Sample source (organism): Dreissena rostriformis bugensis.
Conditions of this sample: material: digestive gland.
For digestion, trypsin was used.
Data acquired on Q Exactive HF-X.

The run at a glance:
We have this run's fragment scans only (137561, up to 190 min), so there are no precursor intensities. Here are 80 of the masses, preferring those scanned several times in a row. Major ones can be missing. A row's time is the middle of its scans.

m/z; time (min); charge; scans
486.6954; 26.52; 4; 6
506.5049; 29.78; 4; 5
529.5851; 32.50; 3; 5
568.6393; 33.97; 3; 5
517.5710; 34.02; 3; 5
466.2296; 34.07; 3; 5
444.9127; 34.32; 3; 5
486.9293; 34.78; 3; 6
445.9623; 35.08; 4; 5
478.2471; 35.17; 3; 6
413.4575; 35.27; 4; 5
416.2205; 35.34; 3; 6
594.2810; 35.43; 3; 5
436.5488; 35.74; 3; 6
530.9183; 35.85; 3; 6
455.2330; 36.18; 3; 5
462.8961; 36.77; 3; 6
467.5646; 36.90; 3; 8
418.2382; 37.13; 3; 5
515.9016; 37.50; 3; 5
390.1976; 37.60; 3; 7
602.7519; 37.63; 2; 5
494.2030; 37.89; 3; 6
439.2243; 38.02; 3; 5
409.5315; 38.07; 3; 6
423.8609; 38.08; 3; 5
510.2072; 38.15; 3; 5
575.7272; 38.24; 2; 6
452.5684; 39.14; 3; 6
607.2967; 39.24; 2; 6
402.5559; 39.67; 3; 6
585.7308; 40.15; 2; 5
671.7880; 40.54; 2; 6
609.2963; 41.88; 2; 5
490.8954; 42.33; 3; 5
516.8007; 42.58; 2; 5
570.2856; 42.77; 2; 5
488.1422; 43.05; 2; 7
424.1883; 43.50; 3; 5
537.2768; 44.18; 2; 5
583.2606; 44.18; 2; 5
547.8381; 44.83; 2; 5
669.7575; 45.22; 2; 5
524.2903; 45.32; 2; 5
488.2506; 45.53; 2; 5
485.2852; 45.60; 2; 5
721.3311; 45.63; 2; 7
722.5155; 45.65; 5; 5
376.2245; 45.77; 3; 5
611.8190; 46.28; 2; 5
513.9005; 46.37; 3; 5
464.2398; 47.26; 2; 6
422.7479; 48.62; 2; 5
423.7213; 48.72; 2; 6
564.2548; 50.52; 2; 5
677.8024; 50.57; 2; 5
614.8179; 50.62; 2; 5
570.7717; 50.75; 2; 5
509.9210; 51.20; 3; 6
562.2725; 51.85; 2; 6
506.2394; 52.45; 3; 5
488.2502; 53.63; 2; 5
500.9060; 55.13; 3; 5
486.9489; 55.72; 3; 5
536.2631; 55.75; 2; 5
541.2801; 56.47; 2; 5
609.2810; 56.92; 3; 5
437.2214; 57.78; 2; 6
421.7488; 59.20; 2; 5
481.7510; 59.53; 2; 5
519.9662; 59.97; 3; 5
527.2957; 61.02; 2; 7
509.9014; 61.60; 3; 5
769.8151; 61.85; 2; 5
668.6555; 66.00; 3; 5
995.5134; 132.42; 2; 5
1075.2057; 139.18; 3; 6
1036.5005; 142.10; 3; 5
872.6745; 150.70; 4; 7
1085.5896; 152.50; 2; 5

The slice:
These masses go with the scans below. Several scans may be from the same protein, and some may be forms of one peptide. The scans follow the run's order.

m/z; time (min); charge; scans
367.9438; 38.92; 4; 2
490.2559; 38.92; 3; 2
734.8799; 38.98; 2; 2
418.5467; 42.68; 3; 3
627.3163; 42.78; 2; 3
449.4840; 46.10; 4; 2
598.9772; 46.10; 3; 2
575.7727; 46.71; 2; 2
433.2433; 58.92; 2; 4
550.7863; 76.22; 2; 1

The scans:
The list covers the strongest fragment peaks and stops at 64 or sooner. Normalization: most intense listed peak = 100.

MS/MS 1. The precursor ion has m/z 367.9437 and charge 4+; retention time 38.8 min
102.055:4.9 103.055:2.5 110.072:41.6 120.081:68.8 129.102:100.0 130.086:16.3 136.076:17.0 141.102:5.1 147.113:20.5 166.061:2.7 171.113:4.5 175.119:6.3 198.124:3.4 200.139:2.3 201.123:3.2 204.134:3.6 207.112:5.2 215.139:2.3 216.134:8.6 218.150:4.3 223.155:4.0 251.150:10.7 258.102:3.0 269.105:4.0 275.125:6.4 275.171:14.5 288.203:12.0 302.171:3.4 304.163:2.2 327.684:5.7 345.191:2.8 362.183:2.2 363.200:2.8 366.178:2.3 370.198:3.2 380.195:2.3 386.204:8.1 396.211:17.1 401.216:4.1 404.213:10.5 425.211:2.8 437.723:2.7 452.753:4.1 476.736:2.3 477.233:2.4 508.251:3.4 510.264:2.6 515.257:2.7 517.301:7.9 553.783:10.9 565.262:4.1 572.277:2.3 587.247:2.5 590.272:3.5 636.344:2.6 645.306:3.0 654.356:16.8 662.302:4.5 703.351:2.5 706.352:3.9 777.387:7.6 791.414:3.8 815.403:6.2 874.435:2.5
Candidate sequences: {"SKFSDLHHLEGAK": "confident, 99%"}
Source protein: EF-hand domain-containing protein (DPMN_065614, A0A9D3YXI5, Dreissena polymorpha)
Labelled peaks: 147.113 y1; 218.150 y2; 275.171 y3; 404.213 y4; 517.301 y5; 654.356 y6; 327.684 y6(2+); 791.414 y7; 396.211 y7(2+); 452.753 y8(2+); 302.171 y8(3+); 510.264 y9(2+); 553.783 y10(2+); 216.134 b2; 363.200 b3; 565.262 b5; 815.403 b7; 476.736 b8(2+); 129.102 y1-18; 130.086 y1-17; 200.139 y2-18; 201.123 y2-17; 386.204 y4-18; 636.344 y6-18; 198.124 b2-18; 345.191 b3-18; 223.155 int LH-28; 251.150 int LH; 275.125 int HH; 362.183 int HLE-18; 366.178 int DLH; 380.195 int HLE; 102.055 immonium E; 110.072 immonium H; 120.081 immonium F; 477.233 b8(2+) iso1

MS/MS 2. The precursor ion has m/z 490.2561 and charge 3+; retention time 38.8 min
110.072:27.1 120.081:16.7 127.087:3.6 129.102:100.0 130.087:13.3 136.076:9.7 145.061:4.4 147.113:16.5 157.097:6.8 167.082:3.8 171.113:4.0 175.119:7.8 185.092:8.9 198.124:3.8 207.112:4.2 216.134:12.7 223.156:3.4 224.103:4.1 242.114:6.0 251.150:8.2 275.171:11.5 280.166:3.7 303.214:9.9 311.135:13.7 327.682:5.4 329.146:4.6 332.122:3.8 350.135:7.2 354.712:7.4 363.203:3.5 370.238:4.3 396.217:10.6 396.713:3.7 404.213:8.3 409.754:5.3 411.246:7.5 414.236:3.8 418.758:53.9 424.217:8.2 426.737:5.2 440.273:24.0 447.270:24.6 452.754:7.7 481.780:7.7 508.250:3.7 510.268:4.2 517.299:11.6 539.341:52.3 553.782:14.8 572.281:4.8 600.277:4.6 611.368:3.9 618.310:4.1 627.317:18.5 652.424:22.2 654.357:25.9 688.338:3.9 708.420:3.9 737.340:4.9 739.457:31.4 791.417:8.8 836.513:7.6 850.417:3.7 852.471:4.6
Same neutral mass as scan 1, in a different charge state and at about the same time. Recurring here: scan 1's y4, y5, y6, y6(2+), y7, y8(2+), y9(2+) and y10(2+).
Candidate sequences: {"SKFSDLHHLEGAK": "confident, 99%"}
Source protein: EF-hand domain-containing protein (DPMN_065614, A0A9D3YXI5, Dreissena polymorpha)
Labelled peaks: 147.113 y1; 275.171 y3; 404.213 y4; 517.299 y5; 654.357 y6; 327.682 y6(2+); 791.417 y7; 452.754 y8(2+); 510.268 y9(2+); 553.782 y10(2+); 627.317 y11(2+); 216.134 b2; 363.203 b3; 129.102 y1-18; 130.087 y1-17; 618.310 y11-18(2+); 198.124 b2-18; 332.122 int FSD-18; 350.135 int FSD; 110.072 immonium H; 120.081 immonium F

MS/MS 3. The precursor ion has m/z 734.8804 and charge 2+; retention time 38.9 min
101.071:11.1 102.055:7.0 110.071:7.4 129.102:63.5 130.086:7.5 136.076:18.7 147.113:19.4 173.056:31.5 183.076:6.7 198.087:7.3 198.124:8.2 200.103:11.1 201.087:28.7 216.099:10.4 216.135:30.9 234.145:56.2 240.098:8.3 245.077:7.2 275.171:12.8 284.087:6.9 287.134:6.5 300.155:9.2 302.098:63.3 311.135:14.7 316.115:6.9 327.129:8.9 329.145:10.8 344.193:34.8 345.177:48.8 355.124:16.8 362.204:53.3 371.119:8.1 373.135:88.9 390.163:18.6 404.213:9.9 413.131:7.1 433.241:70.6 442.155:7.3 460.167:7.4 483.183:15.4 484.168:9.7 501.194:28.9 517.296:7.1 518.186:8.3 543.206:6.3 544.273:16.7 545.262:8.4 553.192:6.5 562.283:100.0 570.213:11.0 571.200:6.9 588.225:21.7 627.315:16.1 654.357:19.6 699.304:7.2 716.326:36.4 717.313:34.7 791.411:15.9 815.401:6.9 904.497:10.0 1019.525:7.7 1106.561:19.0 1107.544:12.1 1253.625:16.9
The same neutral mass as scan 2, at another charge and at about the same time. Recurring here: scan 2's b2, y1, y3, y4, y5, y6, y7 and y11(2+).
Candidate sequences: {"SKFSDLHHLEGAK": "confident, 99%"}
Source protein: EF-hand domain-containing protein (DPMN_065614, A0A9D3YXI5, Dreissena polymorpha)
Labelled peaks: 147.113 y1; 275.171 y3; 404.213 y4; 517.296 y5; 654.357 y6; 791.411 y7; 904.497 y8; 1019.525 y9; 1106.561 y10; 1253.625 y11; 627.315 y11(2+); 216.135 b2; 815.401 b7; 129.102 y1-18; 130.086 y1-17; 198.124 b2-18; 102.055 immonium E; 110.071 immonium H

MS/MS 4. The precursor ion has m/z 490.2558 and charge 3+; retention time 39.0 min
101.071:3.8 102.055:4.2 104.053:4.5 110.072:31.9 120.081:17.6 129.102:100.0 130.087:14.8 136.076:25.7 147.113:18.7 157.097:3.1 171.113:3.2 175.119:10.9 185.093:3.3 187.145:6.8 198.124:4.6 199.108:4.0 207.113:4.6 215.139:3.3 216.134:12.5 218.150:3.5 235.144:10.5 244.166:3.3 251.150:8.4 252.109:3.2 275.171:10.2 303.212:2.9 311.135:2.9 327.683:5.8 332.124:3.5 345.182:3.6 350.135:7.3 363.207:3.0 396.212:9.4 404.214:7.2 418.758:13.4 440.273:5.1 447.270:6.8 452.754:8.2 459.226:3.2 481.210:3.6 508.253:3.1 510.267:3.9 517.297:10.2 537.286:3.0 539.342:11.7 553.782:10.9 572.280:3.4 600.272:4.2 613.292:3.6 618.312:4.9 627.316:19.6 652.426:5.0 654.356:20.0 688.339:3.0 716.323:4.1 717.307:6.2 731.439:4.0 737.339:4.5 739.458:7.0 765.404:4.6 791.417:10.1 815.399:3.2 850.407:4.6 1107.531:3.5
The same neutral mass as scan 1, at another charge and at about the same time. Shared peaks include scan 1's y5, y6, y6(2+), y7, y7(2+), y8(2+), y9(2+) and y10(2+).
Candidate sequences: {"SKFSDLHHLEGAK": "confident, 99%"}
Source protein: EF-hand domain-containing protein (DPMN_065614, A0A9D3YXI5, Dreissena polymorpha)
Labelled peaks: 147.113 y1; 218.150 y2; 275.171 y3; 404.214 y4; 517.297 y5; 654.356 y6; 327.683 y6(2+); 791.417 y7; 396.212 y7(2+); 452.754 y8(2+); 510.267 y9(2+); 553.782 y10(2+); 627.316 y11(2+); 216.134 b2; 363.207 b3; 815.399 b7; 129.102 y1-18; 130.087 y1-17; 618.312 y11-18(2+); 198.124 b2-18; 199.108 b2-17; 251.150 int LH; 332.124 int FSD-18; 350.135 int FSD; 102.055 immonium E; 110.072 immonium H; 120.081 immonium F

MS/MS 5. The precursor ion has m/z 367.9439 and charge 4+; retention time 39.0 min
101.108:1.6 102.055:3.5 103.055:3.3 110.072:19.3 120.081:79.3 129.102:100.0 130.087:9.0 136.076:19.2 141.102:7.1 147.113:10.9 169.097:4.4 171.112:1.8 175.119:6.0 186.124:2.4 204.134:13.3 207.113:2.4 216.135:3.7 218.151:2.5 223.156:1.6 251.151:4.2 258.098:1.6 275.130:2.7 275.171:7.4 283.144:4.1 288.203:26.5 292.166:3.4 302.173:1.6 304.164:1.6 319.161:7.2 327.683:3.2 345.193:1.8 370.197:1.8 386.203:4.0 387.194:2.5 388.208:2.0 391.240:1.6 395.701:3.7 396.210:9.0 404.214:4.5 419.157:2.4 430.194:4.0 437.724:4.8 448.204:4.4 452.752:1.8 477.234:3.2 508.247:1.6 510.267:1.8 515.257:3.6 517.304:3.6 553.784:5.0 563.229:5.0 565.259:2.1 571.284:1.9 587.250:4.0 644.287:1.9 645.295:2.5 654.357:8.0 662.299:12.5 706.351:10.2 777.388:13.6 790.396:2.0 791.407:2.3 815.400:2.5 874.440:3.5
The same neutral mass as scan 2, at another charge and at about the same time. Recurring here: scan 2's y4, y5, y6, y6(2+), y7, y8(2+), y9(2+) and y10(2+).
Candidate sequences: {"SKFSDLHHLEGAK": "confident, 99%"}
Source protein: EF-hand domain-containing protein (DPMN_065614, A0A9D3YXI5, Dreissena polymorpha)
Labelled peaks: 147.113 y1; 218.151 y2; 275.171 y3; 404.214 y4; 517.304 y5; 654.357 y6; 327.683 y6(2+); 791.407 y7; 396.210 y7(2+); 452.752 y8(2+); 302.173 y8(3+); 510.267 y9(2+); 553.784 y10(2+); 216.135 b2; 565.259 b5; 815.400 b7; 129.102 y1-18; 130.087 y1-17; 386.203 y4-18; 387.194 y4-17; 345.193 b3-18; 388.208 int LHH; 101.108 immonium K; 102.055 immonium E; 110.072 immonium H; 120.081 immonium F

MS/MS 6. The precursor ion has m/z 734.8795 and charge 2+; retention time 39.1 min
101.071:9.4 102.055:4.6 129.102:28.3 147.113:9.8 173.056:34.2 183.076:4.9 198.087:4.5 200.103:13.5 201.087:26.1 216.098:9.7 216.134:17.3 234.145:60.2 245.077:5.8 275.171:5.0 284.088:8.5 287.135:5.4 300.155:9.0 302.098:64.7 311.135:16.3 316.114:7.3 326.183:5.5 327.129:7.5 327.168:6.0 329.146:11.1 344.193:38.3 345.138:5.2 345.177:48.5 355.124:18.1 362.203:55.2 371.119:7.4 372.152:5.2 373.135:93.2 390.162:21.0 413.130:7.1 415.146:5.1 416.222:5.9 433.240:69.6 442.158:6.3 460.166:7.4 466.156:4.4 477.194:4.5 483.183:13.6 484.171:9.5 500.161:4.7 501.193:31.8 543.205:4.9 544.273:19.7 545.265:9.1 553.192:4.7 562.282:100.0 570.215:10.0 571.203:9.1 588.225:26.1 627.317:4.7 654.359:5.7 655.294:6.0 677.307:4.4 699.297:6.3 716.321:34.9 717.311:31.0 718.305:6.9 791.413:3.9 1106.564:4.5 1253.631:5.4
The same neutral mass as scan 4, at another charge and at about the same time. Recurring here: scan 4's b2, y1, y3, y6, y7 and y11(2+).
Candidate sequences: {"SKFSDLHHLEGAK": "fairly confident, 90%"}
Source protein: EF-hand domain-containing protein (DPMN_065614, A0A9D3YXI5, Dreissena polymorpha)
Labelled peaks: 147.113 y1; 275.171 y3; 654.359 y6; 791.413 y7; 1106.564 y10; 1253.631 y11; 627.317 y11(2+); 216.134 b2; 129.102 y1-18; 545.265 y10-17(2+); 102.055 immonium E

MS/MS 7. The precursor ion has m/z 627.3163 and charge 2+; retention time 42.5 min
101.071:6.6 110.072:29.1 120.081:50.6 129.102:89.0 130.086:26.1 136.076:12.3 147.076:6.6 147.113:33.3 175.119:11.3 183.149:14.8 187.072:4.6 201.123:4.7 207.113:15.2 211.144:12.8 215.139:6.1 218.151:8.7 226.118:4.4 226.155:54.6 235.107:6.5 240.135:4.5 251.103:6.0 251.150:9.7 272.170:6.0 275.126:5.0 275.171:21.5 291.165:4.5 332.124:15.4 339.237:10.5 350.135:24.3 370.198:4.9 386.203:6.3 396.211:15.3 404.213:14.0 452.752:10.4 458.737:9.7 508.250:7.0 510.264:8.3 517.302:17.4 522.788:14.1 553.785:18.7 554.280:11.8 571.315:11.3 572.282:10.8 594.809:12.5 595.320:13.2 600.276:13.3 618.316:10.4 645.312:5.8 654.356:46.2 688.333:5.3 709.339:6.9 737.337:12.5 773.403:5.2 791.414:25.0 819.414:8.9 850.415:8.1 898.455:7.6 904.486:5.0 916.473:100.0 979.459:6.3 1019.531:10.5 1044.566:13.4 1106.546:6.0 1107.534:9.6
Against scan 6, the neutral mass is about 215.13 Da lighter. Shared peaks include scan 6's y1, y3, y6, y7 and y10.
Candidate sequences: {"FSDLHHLEGAK": "confident, 99%"}
Source protein: EF-hand domain-containing protein (DPMN_065614, A0A9D3YXI5, Dreissena polymorpha)
Labelled peaks: 147.113 y1; 218.151 y2; 275.171 y3; 404.213 y4; 517.302 y5; 654.356 y6; 791.414 y7; 396.211 y7(2+); 904.486 y8; 452.752 y8(2+); 1019.531 y9; 510.264 y9(2+); 1106.546 y10; 553.785 y10(2+); 235.107 b2; 350.135 b3; 600.276 b5; 737.337 b6; 850.415 b7; 979.459 b8; 1107.534 b10; 129.102 y1-18; 130.086 y1-17; 201.123 y2-17; 386.203 y4-18; 773.403 y7-18; 332.124 b3-18; 207.113 a2; 572.282 a5; 709.339 a6; 618.316 precursor-18(2+); 187.072 int EG; 251.150 int LH; 275.126 int HH; 110.072 immonium H; 120.081 immonium F
Likely co-fragmented peptide: LPKPGETLQGSK [z=2] - 211.144 b2; 291.165 y3; 339.237 b3; 819.414 y8; 916.473 y9; 1044.566 y10

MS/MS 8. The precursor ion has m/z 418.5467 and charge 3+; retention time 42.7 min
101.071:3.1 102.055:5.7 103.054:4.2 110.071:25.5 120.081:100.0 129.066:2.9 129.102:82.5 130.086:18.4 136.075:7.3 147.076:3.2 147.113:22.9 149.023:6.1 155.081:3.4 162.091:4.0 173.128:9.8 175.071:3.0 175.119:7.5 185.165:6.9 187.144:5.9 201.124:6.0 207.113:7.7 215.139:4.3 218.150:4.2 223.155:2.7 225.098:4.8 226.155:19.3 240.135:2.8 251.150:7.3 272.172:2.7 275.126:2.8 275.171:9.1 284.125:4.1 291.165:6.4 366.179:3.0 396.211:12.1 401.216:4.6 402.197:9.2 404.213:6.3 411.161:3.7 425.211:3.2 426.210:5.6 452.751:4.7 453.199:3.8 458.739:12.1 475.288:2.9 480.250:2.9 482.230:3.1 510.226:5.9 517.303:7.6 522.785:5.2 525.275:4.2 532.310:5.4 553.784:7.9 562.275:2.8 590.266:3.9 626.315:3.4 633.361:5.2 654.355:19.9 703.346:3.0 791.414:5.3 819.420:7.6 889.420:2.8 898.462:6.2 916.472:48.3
Same neutral mass as scan 7, in a different charge state and at about the same time. Shared peaks include that scan's y3, y4, y5, y6, y7, y7(2+), y8(2+) and y10(2+).
Candidate sequences: {"FSDLHHLEGAK": "confident, 99%"}
Source protein: EF-hand domain-containing protein (DPMN_065614, A0A9D3YXI5, Dreissena polymorpha)
Labelled peaks: 147.113 y1; 218.150 y2; 275.171 y3; 404.213 y4; 517.303 y5; 654.355 y6; 791.414 y7; 396.211 y7(2+); 452.751 y8(2+); 553.784 y10(2+); 129.102 y1-18; 130.086 y1-17; 201.124 y2-17; 207.113 a2; 101.071 int GA-28; 129.066 int GA; 223.155 int LH-28; 251.150 int LH; 275.126 int HH; 366.179 int DLH; 102.055 immonium E; 110.071 immonium H; 120.081 immonium F

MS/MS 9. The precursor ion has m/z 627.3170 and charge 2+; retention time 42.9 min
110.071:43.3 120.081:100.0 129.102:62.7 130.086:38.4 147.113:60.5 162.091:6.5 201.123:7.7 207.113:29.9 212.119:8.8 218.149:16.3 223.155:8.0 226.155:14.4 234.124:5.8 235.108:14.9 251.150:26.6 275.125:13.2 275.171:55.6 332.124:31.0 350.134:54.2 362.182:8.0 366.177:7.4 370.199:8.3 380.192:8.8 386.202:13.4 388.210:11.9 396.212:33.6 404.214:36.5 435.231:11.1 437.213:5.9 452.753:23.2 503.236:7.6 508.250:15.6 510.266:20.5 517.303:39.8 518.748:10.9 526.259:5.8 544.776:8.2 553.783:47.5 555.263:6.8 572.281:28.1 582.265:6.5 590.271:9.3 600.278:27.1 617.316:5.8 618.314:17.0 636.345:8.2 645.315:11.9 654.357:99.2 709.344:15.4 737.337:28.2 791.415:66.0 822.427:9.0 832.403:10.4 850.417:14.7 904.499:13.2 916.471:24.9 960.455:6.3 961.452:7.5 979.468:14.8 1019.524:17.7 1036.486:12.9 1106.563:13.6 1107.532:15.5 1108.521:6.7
The same neutral mass as scan 8, at another charge and at about the same time. Shared peaks include scan 8's y3, y4, y5, y6, y7, y7(2+), y8(2+) and y10(2+).
Candidate sequences: {"FSDLHHLEGAK": "confident, 99%"}
Source protein: EF-hand domain-containing protein (DPMN_065614, A0A9D3YXI5, Dreissena polymorpha)
Labelled peaks: 147.113 y1; 218.149 y2; 275.171 y3; 404.214 y4; 517.303 y5; 654.357 y6; 791.415 y7; 396.212 y7(2+); 904.499 y8; 452.753 y8(2+); 1019.524 y9; 510.266 y9(2+); 1106.563 y10; 553.783 y10(2+); 235.108 b2; 350.134 b3; 600.278 b5; 737.337 b6; 850.417 b7; 979.468 b8; 1036.486 b9; 518.748 b9(2+); 1107.532 b10; 129.102 y1-18; 130.086 y1-17; 201.123 y2-17; 386.202 y4-18; 636.345 y6-18; 544.776 y10-18(2+); 332.124 b3-18; 582.265 b5-18; 832.403 b7-18; 961.452 b8-18; 207.113 a2; 572.281 a5; 709.344 a6; 822.427 a7; 618.314 precursor-18(2+); 223.155 int LH-28; 251.150 int LH; 275.125 int HH; 362.182 int HLE-18; 366.177 int DLH; 380.192 int HLE; 388.210 int LHH; 437.213 int HLEG; 503.236 int DLHH; 110.071 immonium H; 120.081 immonium F

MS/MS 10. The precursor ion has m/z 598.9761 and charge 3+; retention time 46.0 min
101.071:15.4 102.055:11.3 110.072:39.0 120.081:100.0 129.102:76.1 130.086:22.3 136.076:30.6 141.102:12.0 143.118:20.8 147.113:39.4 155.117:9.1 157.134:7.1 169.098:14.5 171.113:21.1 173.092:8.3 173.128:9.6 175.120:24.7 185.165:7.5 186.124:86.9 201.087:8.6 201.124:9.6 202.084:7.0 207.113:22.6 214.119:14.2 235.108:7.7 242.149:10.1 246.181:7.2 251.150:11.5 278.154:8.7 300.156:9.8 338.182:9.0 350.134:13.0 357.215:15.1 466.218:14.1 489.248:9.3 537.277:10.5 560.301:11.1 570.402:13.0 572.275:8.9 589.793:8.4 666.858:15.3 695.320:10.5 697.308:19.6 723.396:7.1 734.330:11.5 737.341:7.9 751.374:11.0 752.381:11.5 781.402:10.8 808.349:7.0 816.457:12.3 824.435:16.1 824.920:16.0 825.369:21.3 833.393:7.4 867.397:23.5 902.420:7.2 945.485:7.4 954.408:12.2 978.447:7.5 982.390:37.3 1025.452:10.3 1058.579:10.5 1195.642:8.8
Against scan 9, the neutral mass is about 541.29 Da heavier. Recurring here: scan 9's b2, b3, b6 and y1. Moved by the same mass, divided by the ion's charge: that scan's y3 to 816.457 (y8 here), y4 to 945.485 (y9 here), y5 to 1058.579 (y10 here), y6 to 1195.642 (y11 here), y7(2+) to 666.858 (y12(2+) here).
Candidate sequences: {"FSDLHHLEGAKADQVK": "confident, 99%"}
Source protein: EF-hand domain-containing protein (DPMN_065614, A0A9D3YXI5, Dreissena polymorpha)
Labelled peaks: 147.113 y1; 246.181 y2; 560.301 y5; 816.457 y8; 945.485 y9; 1058.579 y10; 1195.642 y11; 666.858 y12(2+); 723.396 y13(2+); 824.435 y15(2+); 235.108 b2; 350.134 b3; 737.341 b6; 824.920 b15(2+); 129.102 y1-18; 130.086 y1-17; 357.215 y3-17; 207.113 a2; 300.156 int LEG; 101.071 immonium Q; 102.055 immonium E; 110.072 immonium H; 120.081 immonium F

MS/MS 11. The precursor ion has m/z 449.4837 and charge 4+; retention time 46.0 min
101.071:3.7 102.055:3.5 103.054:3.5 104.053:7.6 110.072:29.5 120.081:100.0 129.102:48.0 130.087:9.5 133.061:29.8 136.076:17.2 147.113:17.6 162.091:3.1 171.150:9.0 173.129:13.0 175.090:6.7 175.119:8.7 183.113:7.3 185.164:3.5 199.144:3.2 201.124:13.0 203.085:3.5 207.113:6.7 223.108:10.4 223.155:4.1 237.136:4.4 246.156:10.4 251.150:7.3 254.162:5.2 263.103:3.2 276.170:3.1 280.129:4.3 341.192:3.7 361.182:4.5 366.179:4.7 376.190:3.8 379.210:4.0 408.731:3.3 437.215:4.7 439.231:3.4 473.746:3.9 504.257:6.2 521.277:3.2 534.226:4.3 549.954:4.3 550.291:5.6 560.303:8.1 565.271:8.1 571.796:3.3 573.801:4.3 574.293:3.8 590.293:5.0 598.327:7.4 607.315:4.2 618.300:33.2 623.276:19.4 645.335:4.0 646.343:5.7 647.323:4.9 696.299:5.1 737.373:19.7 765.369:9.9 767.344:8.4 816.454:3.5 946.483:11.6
Same neutral mass as scan 10, in a different charge state and at about the same time. The peaks in common include scan 10's y1, y5 and y8.
Candidate sequences: {"FSDLHHLEGAKADQVK": "fairly confident, 90%"}
Source protein: EF-hand domain-containing protein (DPMN_065614, A0A9D3YXI5, Dreissena polymorpha)
Labelled peaks: 147.113 y1; 560.303 y5; 816.454 y8; 408.731 y8(2+); 598.327 y11(2+); 549.954 y15(3+); 618.300 b11(2+); 129.102 y1-18; 130.087 y1-17; 521.277 y10-17(2+); 207.113 a2; 366.179 int DLH; 437.215 int HLEG; 101.071 immonium Q; 102.055 immonium E; 110.072 immonium H; 120.081 immonium F; 550.291 y15(3+) iso1

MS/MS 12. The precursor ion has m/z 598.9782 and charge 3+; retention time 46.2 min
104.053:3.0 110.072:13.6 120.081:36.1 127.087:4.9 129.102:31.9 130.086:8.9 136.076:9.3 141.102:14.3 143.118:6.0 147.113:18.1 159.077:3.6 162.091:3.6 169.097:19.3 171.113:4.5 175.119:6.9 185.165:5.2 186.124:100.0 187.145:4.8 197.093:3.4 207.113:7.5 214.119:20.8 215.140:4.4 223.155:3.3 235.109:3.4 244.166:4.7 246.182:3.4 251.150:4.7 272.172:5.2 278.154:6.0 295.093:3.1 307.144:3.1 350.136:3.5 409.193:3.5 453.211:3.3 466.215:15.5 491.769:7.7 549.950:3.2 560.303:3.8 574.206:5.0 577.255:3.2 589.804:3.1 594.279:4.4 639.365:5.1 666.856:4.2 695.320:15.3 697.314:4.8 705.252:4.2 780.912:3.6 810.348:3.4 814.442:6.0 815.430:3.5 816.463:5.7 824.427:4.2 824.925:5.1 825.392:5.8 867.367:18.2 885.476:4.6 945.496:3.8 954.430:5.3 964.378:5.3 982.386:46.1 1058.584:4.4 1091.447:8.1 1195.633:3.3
The same precursor as scan 10 and at about the same time. Recurring here: scan 10's y2, y5, y8, y9, y10, y11, y12(2+) and y15(2+).
Candidate sequences: {"FSDLHHLEGAKADQVK": "confident, 99%"}
Source protein: EF-hand domain-containing protein (DPMN_065614, A0A9D3YXI5, Dreissena polymorpha)
Labelled peaks: 147.113 y1; 246.182 y2; 560.303 y5; 816.463 y8; 945.496 y9; 1058.584 y10; 1195.633 y11; 666.856 y12(2+); 780.912 y14(2+); 824.427 y15(2+); 549.950 y15(3+); 235.109 b2; 350.136 b3; 129.102 y1-18; 130.086 y1-17; 589.804 y11-17(2+); 815.430 y15-18(2+); 207.113 a2; 453.211 int SDLH; 110.072 immonium H; 120.081 immonium F; 824.925 y15(2+) iso1

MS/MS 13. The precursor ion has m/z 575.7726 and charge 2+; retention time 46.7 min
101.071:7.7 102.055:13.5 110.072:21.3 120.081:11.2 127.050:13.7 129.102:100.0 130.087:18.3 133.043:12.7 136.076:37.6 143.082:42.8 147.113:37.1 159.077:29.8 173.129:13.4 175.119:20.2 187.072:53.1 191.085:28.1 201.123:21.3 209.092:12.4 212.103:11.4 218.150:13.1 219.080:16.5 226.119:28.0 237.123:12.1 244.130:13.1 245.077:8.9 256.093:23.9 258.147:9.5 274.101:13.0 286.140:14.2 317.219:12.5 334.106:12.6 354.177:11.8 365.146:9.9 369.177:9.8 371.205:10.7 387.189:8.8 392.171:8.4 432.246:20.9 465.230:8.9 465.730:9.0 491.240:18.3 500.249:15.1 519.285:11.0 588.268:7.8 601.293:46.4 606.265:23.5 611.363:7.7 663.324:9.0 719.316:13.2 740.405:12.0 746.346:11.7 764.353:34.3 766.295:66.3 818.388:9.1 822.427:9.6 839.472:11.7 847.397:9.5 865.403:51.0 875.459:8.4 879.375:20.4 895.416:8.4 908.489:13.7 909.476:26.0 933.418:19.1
Candidate sequences: {"DAVTYTEHSK": "confident, 99%"}
Source protein: a variant or close relative of Histone H4 (DPMN_003386, A0A9D4BDI8, Dreissena polymorpha)
Labelled peaks: 147.113 y1; 371.205 y3; 500.249 y4; 601.293 y5; 764.353 y6; 865.403 y7; 187.072 b2; 286.140 b3; 387.189 b4; 129.102 y1-18; 130.087 y1-17; 354.177 y3-17; 746.346 y6-18; 847.397 y7-18; 369.177 b4-18; 159.077 a2; 258.147 a3; 102.055 immonium E; 110.072 immonium H; 136.076 immonium Y

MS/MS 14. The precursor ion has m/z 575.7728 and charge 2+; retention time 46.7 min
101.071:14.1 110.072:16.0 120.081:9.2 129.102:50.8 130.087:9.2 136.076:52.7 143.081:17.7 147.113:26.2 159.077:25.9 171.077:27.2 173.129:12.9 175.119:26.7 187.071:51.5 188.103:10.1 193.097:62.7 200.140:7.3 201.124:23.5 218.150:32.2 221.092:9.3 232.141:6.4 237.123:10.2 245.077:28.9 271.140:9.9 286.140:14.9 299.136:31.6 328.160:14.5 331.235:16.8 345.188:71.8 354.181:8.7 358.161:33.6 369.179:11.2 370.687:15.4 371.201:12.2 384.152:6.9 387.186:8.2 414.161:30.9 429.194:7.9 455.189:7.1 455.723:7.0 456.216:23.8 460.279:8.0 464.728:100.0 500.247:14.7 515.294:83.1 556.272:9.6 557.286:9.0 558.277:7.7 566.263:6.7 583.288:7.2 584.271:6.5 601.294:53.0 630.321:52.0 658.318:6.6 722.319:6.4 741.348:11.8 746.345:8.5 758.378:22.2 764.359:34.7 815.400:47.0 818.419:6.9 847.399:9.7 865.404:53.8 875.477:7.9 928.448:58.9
Same precursor as scan 13 and at about the same time. Recurring here: scan 13's b3, b4, y1, y3, y4, y5, y6 and y7.
Candidate sequences: {"DAVTYTEHSK": "confident, 99%"}
Source protein: a variant or close relative of Histone H4 (DPMN_003386, A0A9D4BDI8, Dreissena polymorpha)
Labelled peaks: 147.113 y1; 371.201 y3; 500.247 y4; 601.294 y5; 764.359 y6; 865.404 y7; 187.071 b2; 286.140 b3; 387.186 b4; 129.102 y1-18; 130.087 y1-17; 354.181 y3-17; 583.288 y5-18; 584.271 y5-17; 746.345 y6-18; 847.399 y7-18; 369.179 b4-18; 159.077 a2; 455.189 int TEHS; 110.072 immonium H; 136.076 immonium Y

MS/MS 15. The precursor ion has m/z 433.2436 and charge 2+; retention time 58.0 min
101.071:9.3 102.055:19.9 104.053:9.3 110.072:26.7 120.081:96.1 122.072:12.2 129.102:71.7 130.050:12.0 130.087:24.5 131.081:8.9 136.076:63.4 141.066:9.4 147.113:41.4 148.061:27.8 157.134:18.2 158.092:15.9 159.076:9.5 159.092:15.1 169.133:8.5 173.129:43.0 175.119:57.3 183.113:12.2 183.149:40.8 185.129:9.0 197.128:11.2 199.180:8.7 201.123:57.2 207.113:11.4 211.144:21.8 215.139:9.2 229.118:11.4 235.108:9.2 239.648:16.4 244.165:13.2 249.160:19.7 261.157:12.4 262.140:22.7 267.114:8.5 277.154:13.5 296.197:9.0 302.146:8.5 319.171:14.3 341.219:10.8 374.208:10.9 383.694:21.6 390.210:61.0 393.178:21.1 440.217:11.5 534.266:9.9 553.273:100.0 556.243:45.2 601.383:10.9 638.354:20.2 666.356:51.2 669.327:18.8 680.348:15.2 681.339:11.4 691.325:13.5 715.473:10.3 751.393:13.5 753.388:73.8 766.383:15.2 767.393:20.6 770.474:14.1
Candidate sequences: {"TLYLNNK": "doubtful, 35%", "LTQFIDK at M+1": "doubtful, 10%"}
The evidence is split between these peptides.
Source protein: Uncharacterized protein (DPMN_117926, A0A9D4JLE5, Dreissena polymorpha), if the peptide is right
Labelled peaks under the best match: 147.113 y1; 261.157 y2; 215.139 b2; 129.102 y1-18; 130.087 y1-17; 374.208 y6-17(2+); 197.128 b2-18; 136.076 immonium Y

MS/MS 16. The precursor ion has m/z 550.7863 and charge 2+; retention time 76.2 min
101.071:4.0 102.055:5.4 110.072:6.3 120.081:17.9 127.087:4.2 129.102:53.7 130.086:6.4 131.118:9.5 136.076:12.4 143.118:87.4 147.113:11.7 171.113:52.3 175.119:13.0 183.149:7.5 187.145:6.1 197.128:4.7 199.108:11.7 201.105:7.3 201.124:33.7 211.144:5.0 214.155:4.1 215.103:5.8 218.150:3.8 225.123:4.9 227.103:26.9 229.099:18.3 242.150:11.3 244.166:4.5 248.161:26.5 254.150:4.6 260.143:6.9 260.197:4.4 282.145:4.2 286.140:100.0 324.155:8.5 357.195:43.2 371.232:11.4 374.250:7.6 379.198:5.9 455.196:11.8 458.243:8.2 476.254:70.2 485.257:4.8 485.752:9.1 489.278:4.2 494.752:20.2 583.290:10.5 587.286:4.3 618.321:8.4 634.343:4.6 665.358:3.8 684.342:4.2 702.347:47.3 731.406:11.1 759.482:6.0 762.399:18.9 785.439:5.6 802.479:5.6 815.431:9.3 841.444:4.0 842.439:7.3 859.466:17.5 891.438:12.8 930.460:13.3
Candidate sequences: {"AVDIPEPMKT": "confident, 99%"}
Source protein: 26S proteasome complex subunit SEM1 (DPMN_056894, A0A9D4CVF1, Dreissena polymorpha)
Labelled peaks: 248.161 y2; 379.198 y3; 476.254 y4; 702.347 y6; 815.431 y7; 930.460 y8; 171.113 b2; 286.140 b3; 102.055 y1-18; 458.243 y4-18; 587.286 y5-18; 684.342 y6-18; 143.118 a2; 183.149 int IP-28; 199.108 int PE-28; 201.105 int PM-28; 211.144 int IP; 215.103 int VD; 227.103 int PE; 229.099 int PM; 260.143 int MK; 324.155 int PEP; 357.195 int PMK; 455.196 int PEPM; 583.290 int PEPMK

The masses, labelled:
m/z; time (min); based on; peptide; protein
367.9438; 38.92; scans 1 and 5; SKFSDLHHLEGAK; EF-hand domain-containing protein (A0A9D3YXI5)
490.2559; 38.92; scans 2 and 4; SKFSDLHHLEGAK; EF-hand domain-containing protein (A0A9D3YXI5)
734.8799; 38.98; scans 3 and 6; SKFSDLHHLEGAK; EF-hand domain-containing protein (A0A9D3YXI5)
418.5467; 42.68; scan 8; FSDLHHLEGAK; EF-hand domain-containing protein (A0A9D3YXI5)
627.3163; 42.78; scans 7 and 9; FSDLHHLEGAK; EF-hand domain-containing protein (A0A9D3YXI5)
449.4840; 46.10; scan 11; FSDLHHLEGAKADQVK; EF-hand domain-containing protein (A0A9D3YXI5)
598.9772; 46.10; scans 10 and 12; FSDLHHLEGAKADQVK; EF-hand domain-containing protein (A0A9D3YXI5)
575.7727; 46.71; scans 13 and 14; DAVTYTEHSK; a variant or close relative of Histone H4 (A0A9D4BDI8)
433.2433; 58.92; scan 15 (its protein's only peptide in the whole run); TLYLNNK (only a guess); Uncharacterized protein (A0A9D4JLE5), if the peptide is right (rests on one peptide)
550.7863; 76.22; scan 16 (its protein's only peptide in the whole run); AVDIPEPMKT; 26S proteasome complex subunit SEM1 (A0A9D4CVF1) (rests on one peptide)

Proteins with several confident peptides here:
- Scans 1, 2, 3, 4, 5, 6, 7, 8, 9, 10, 11 and 12: 3 peptides of EF-hand domain-containing protein (DPMN_065614, A0A9D3YXI5, Dreissena polymorpha). These scans cover residues 35-52 of its 180 residues.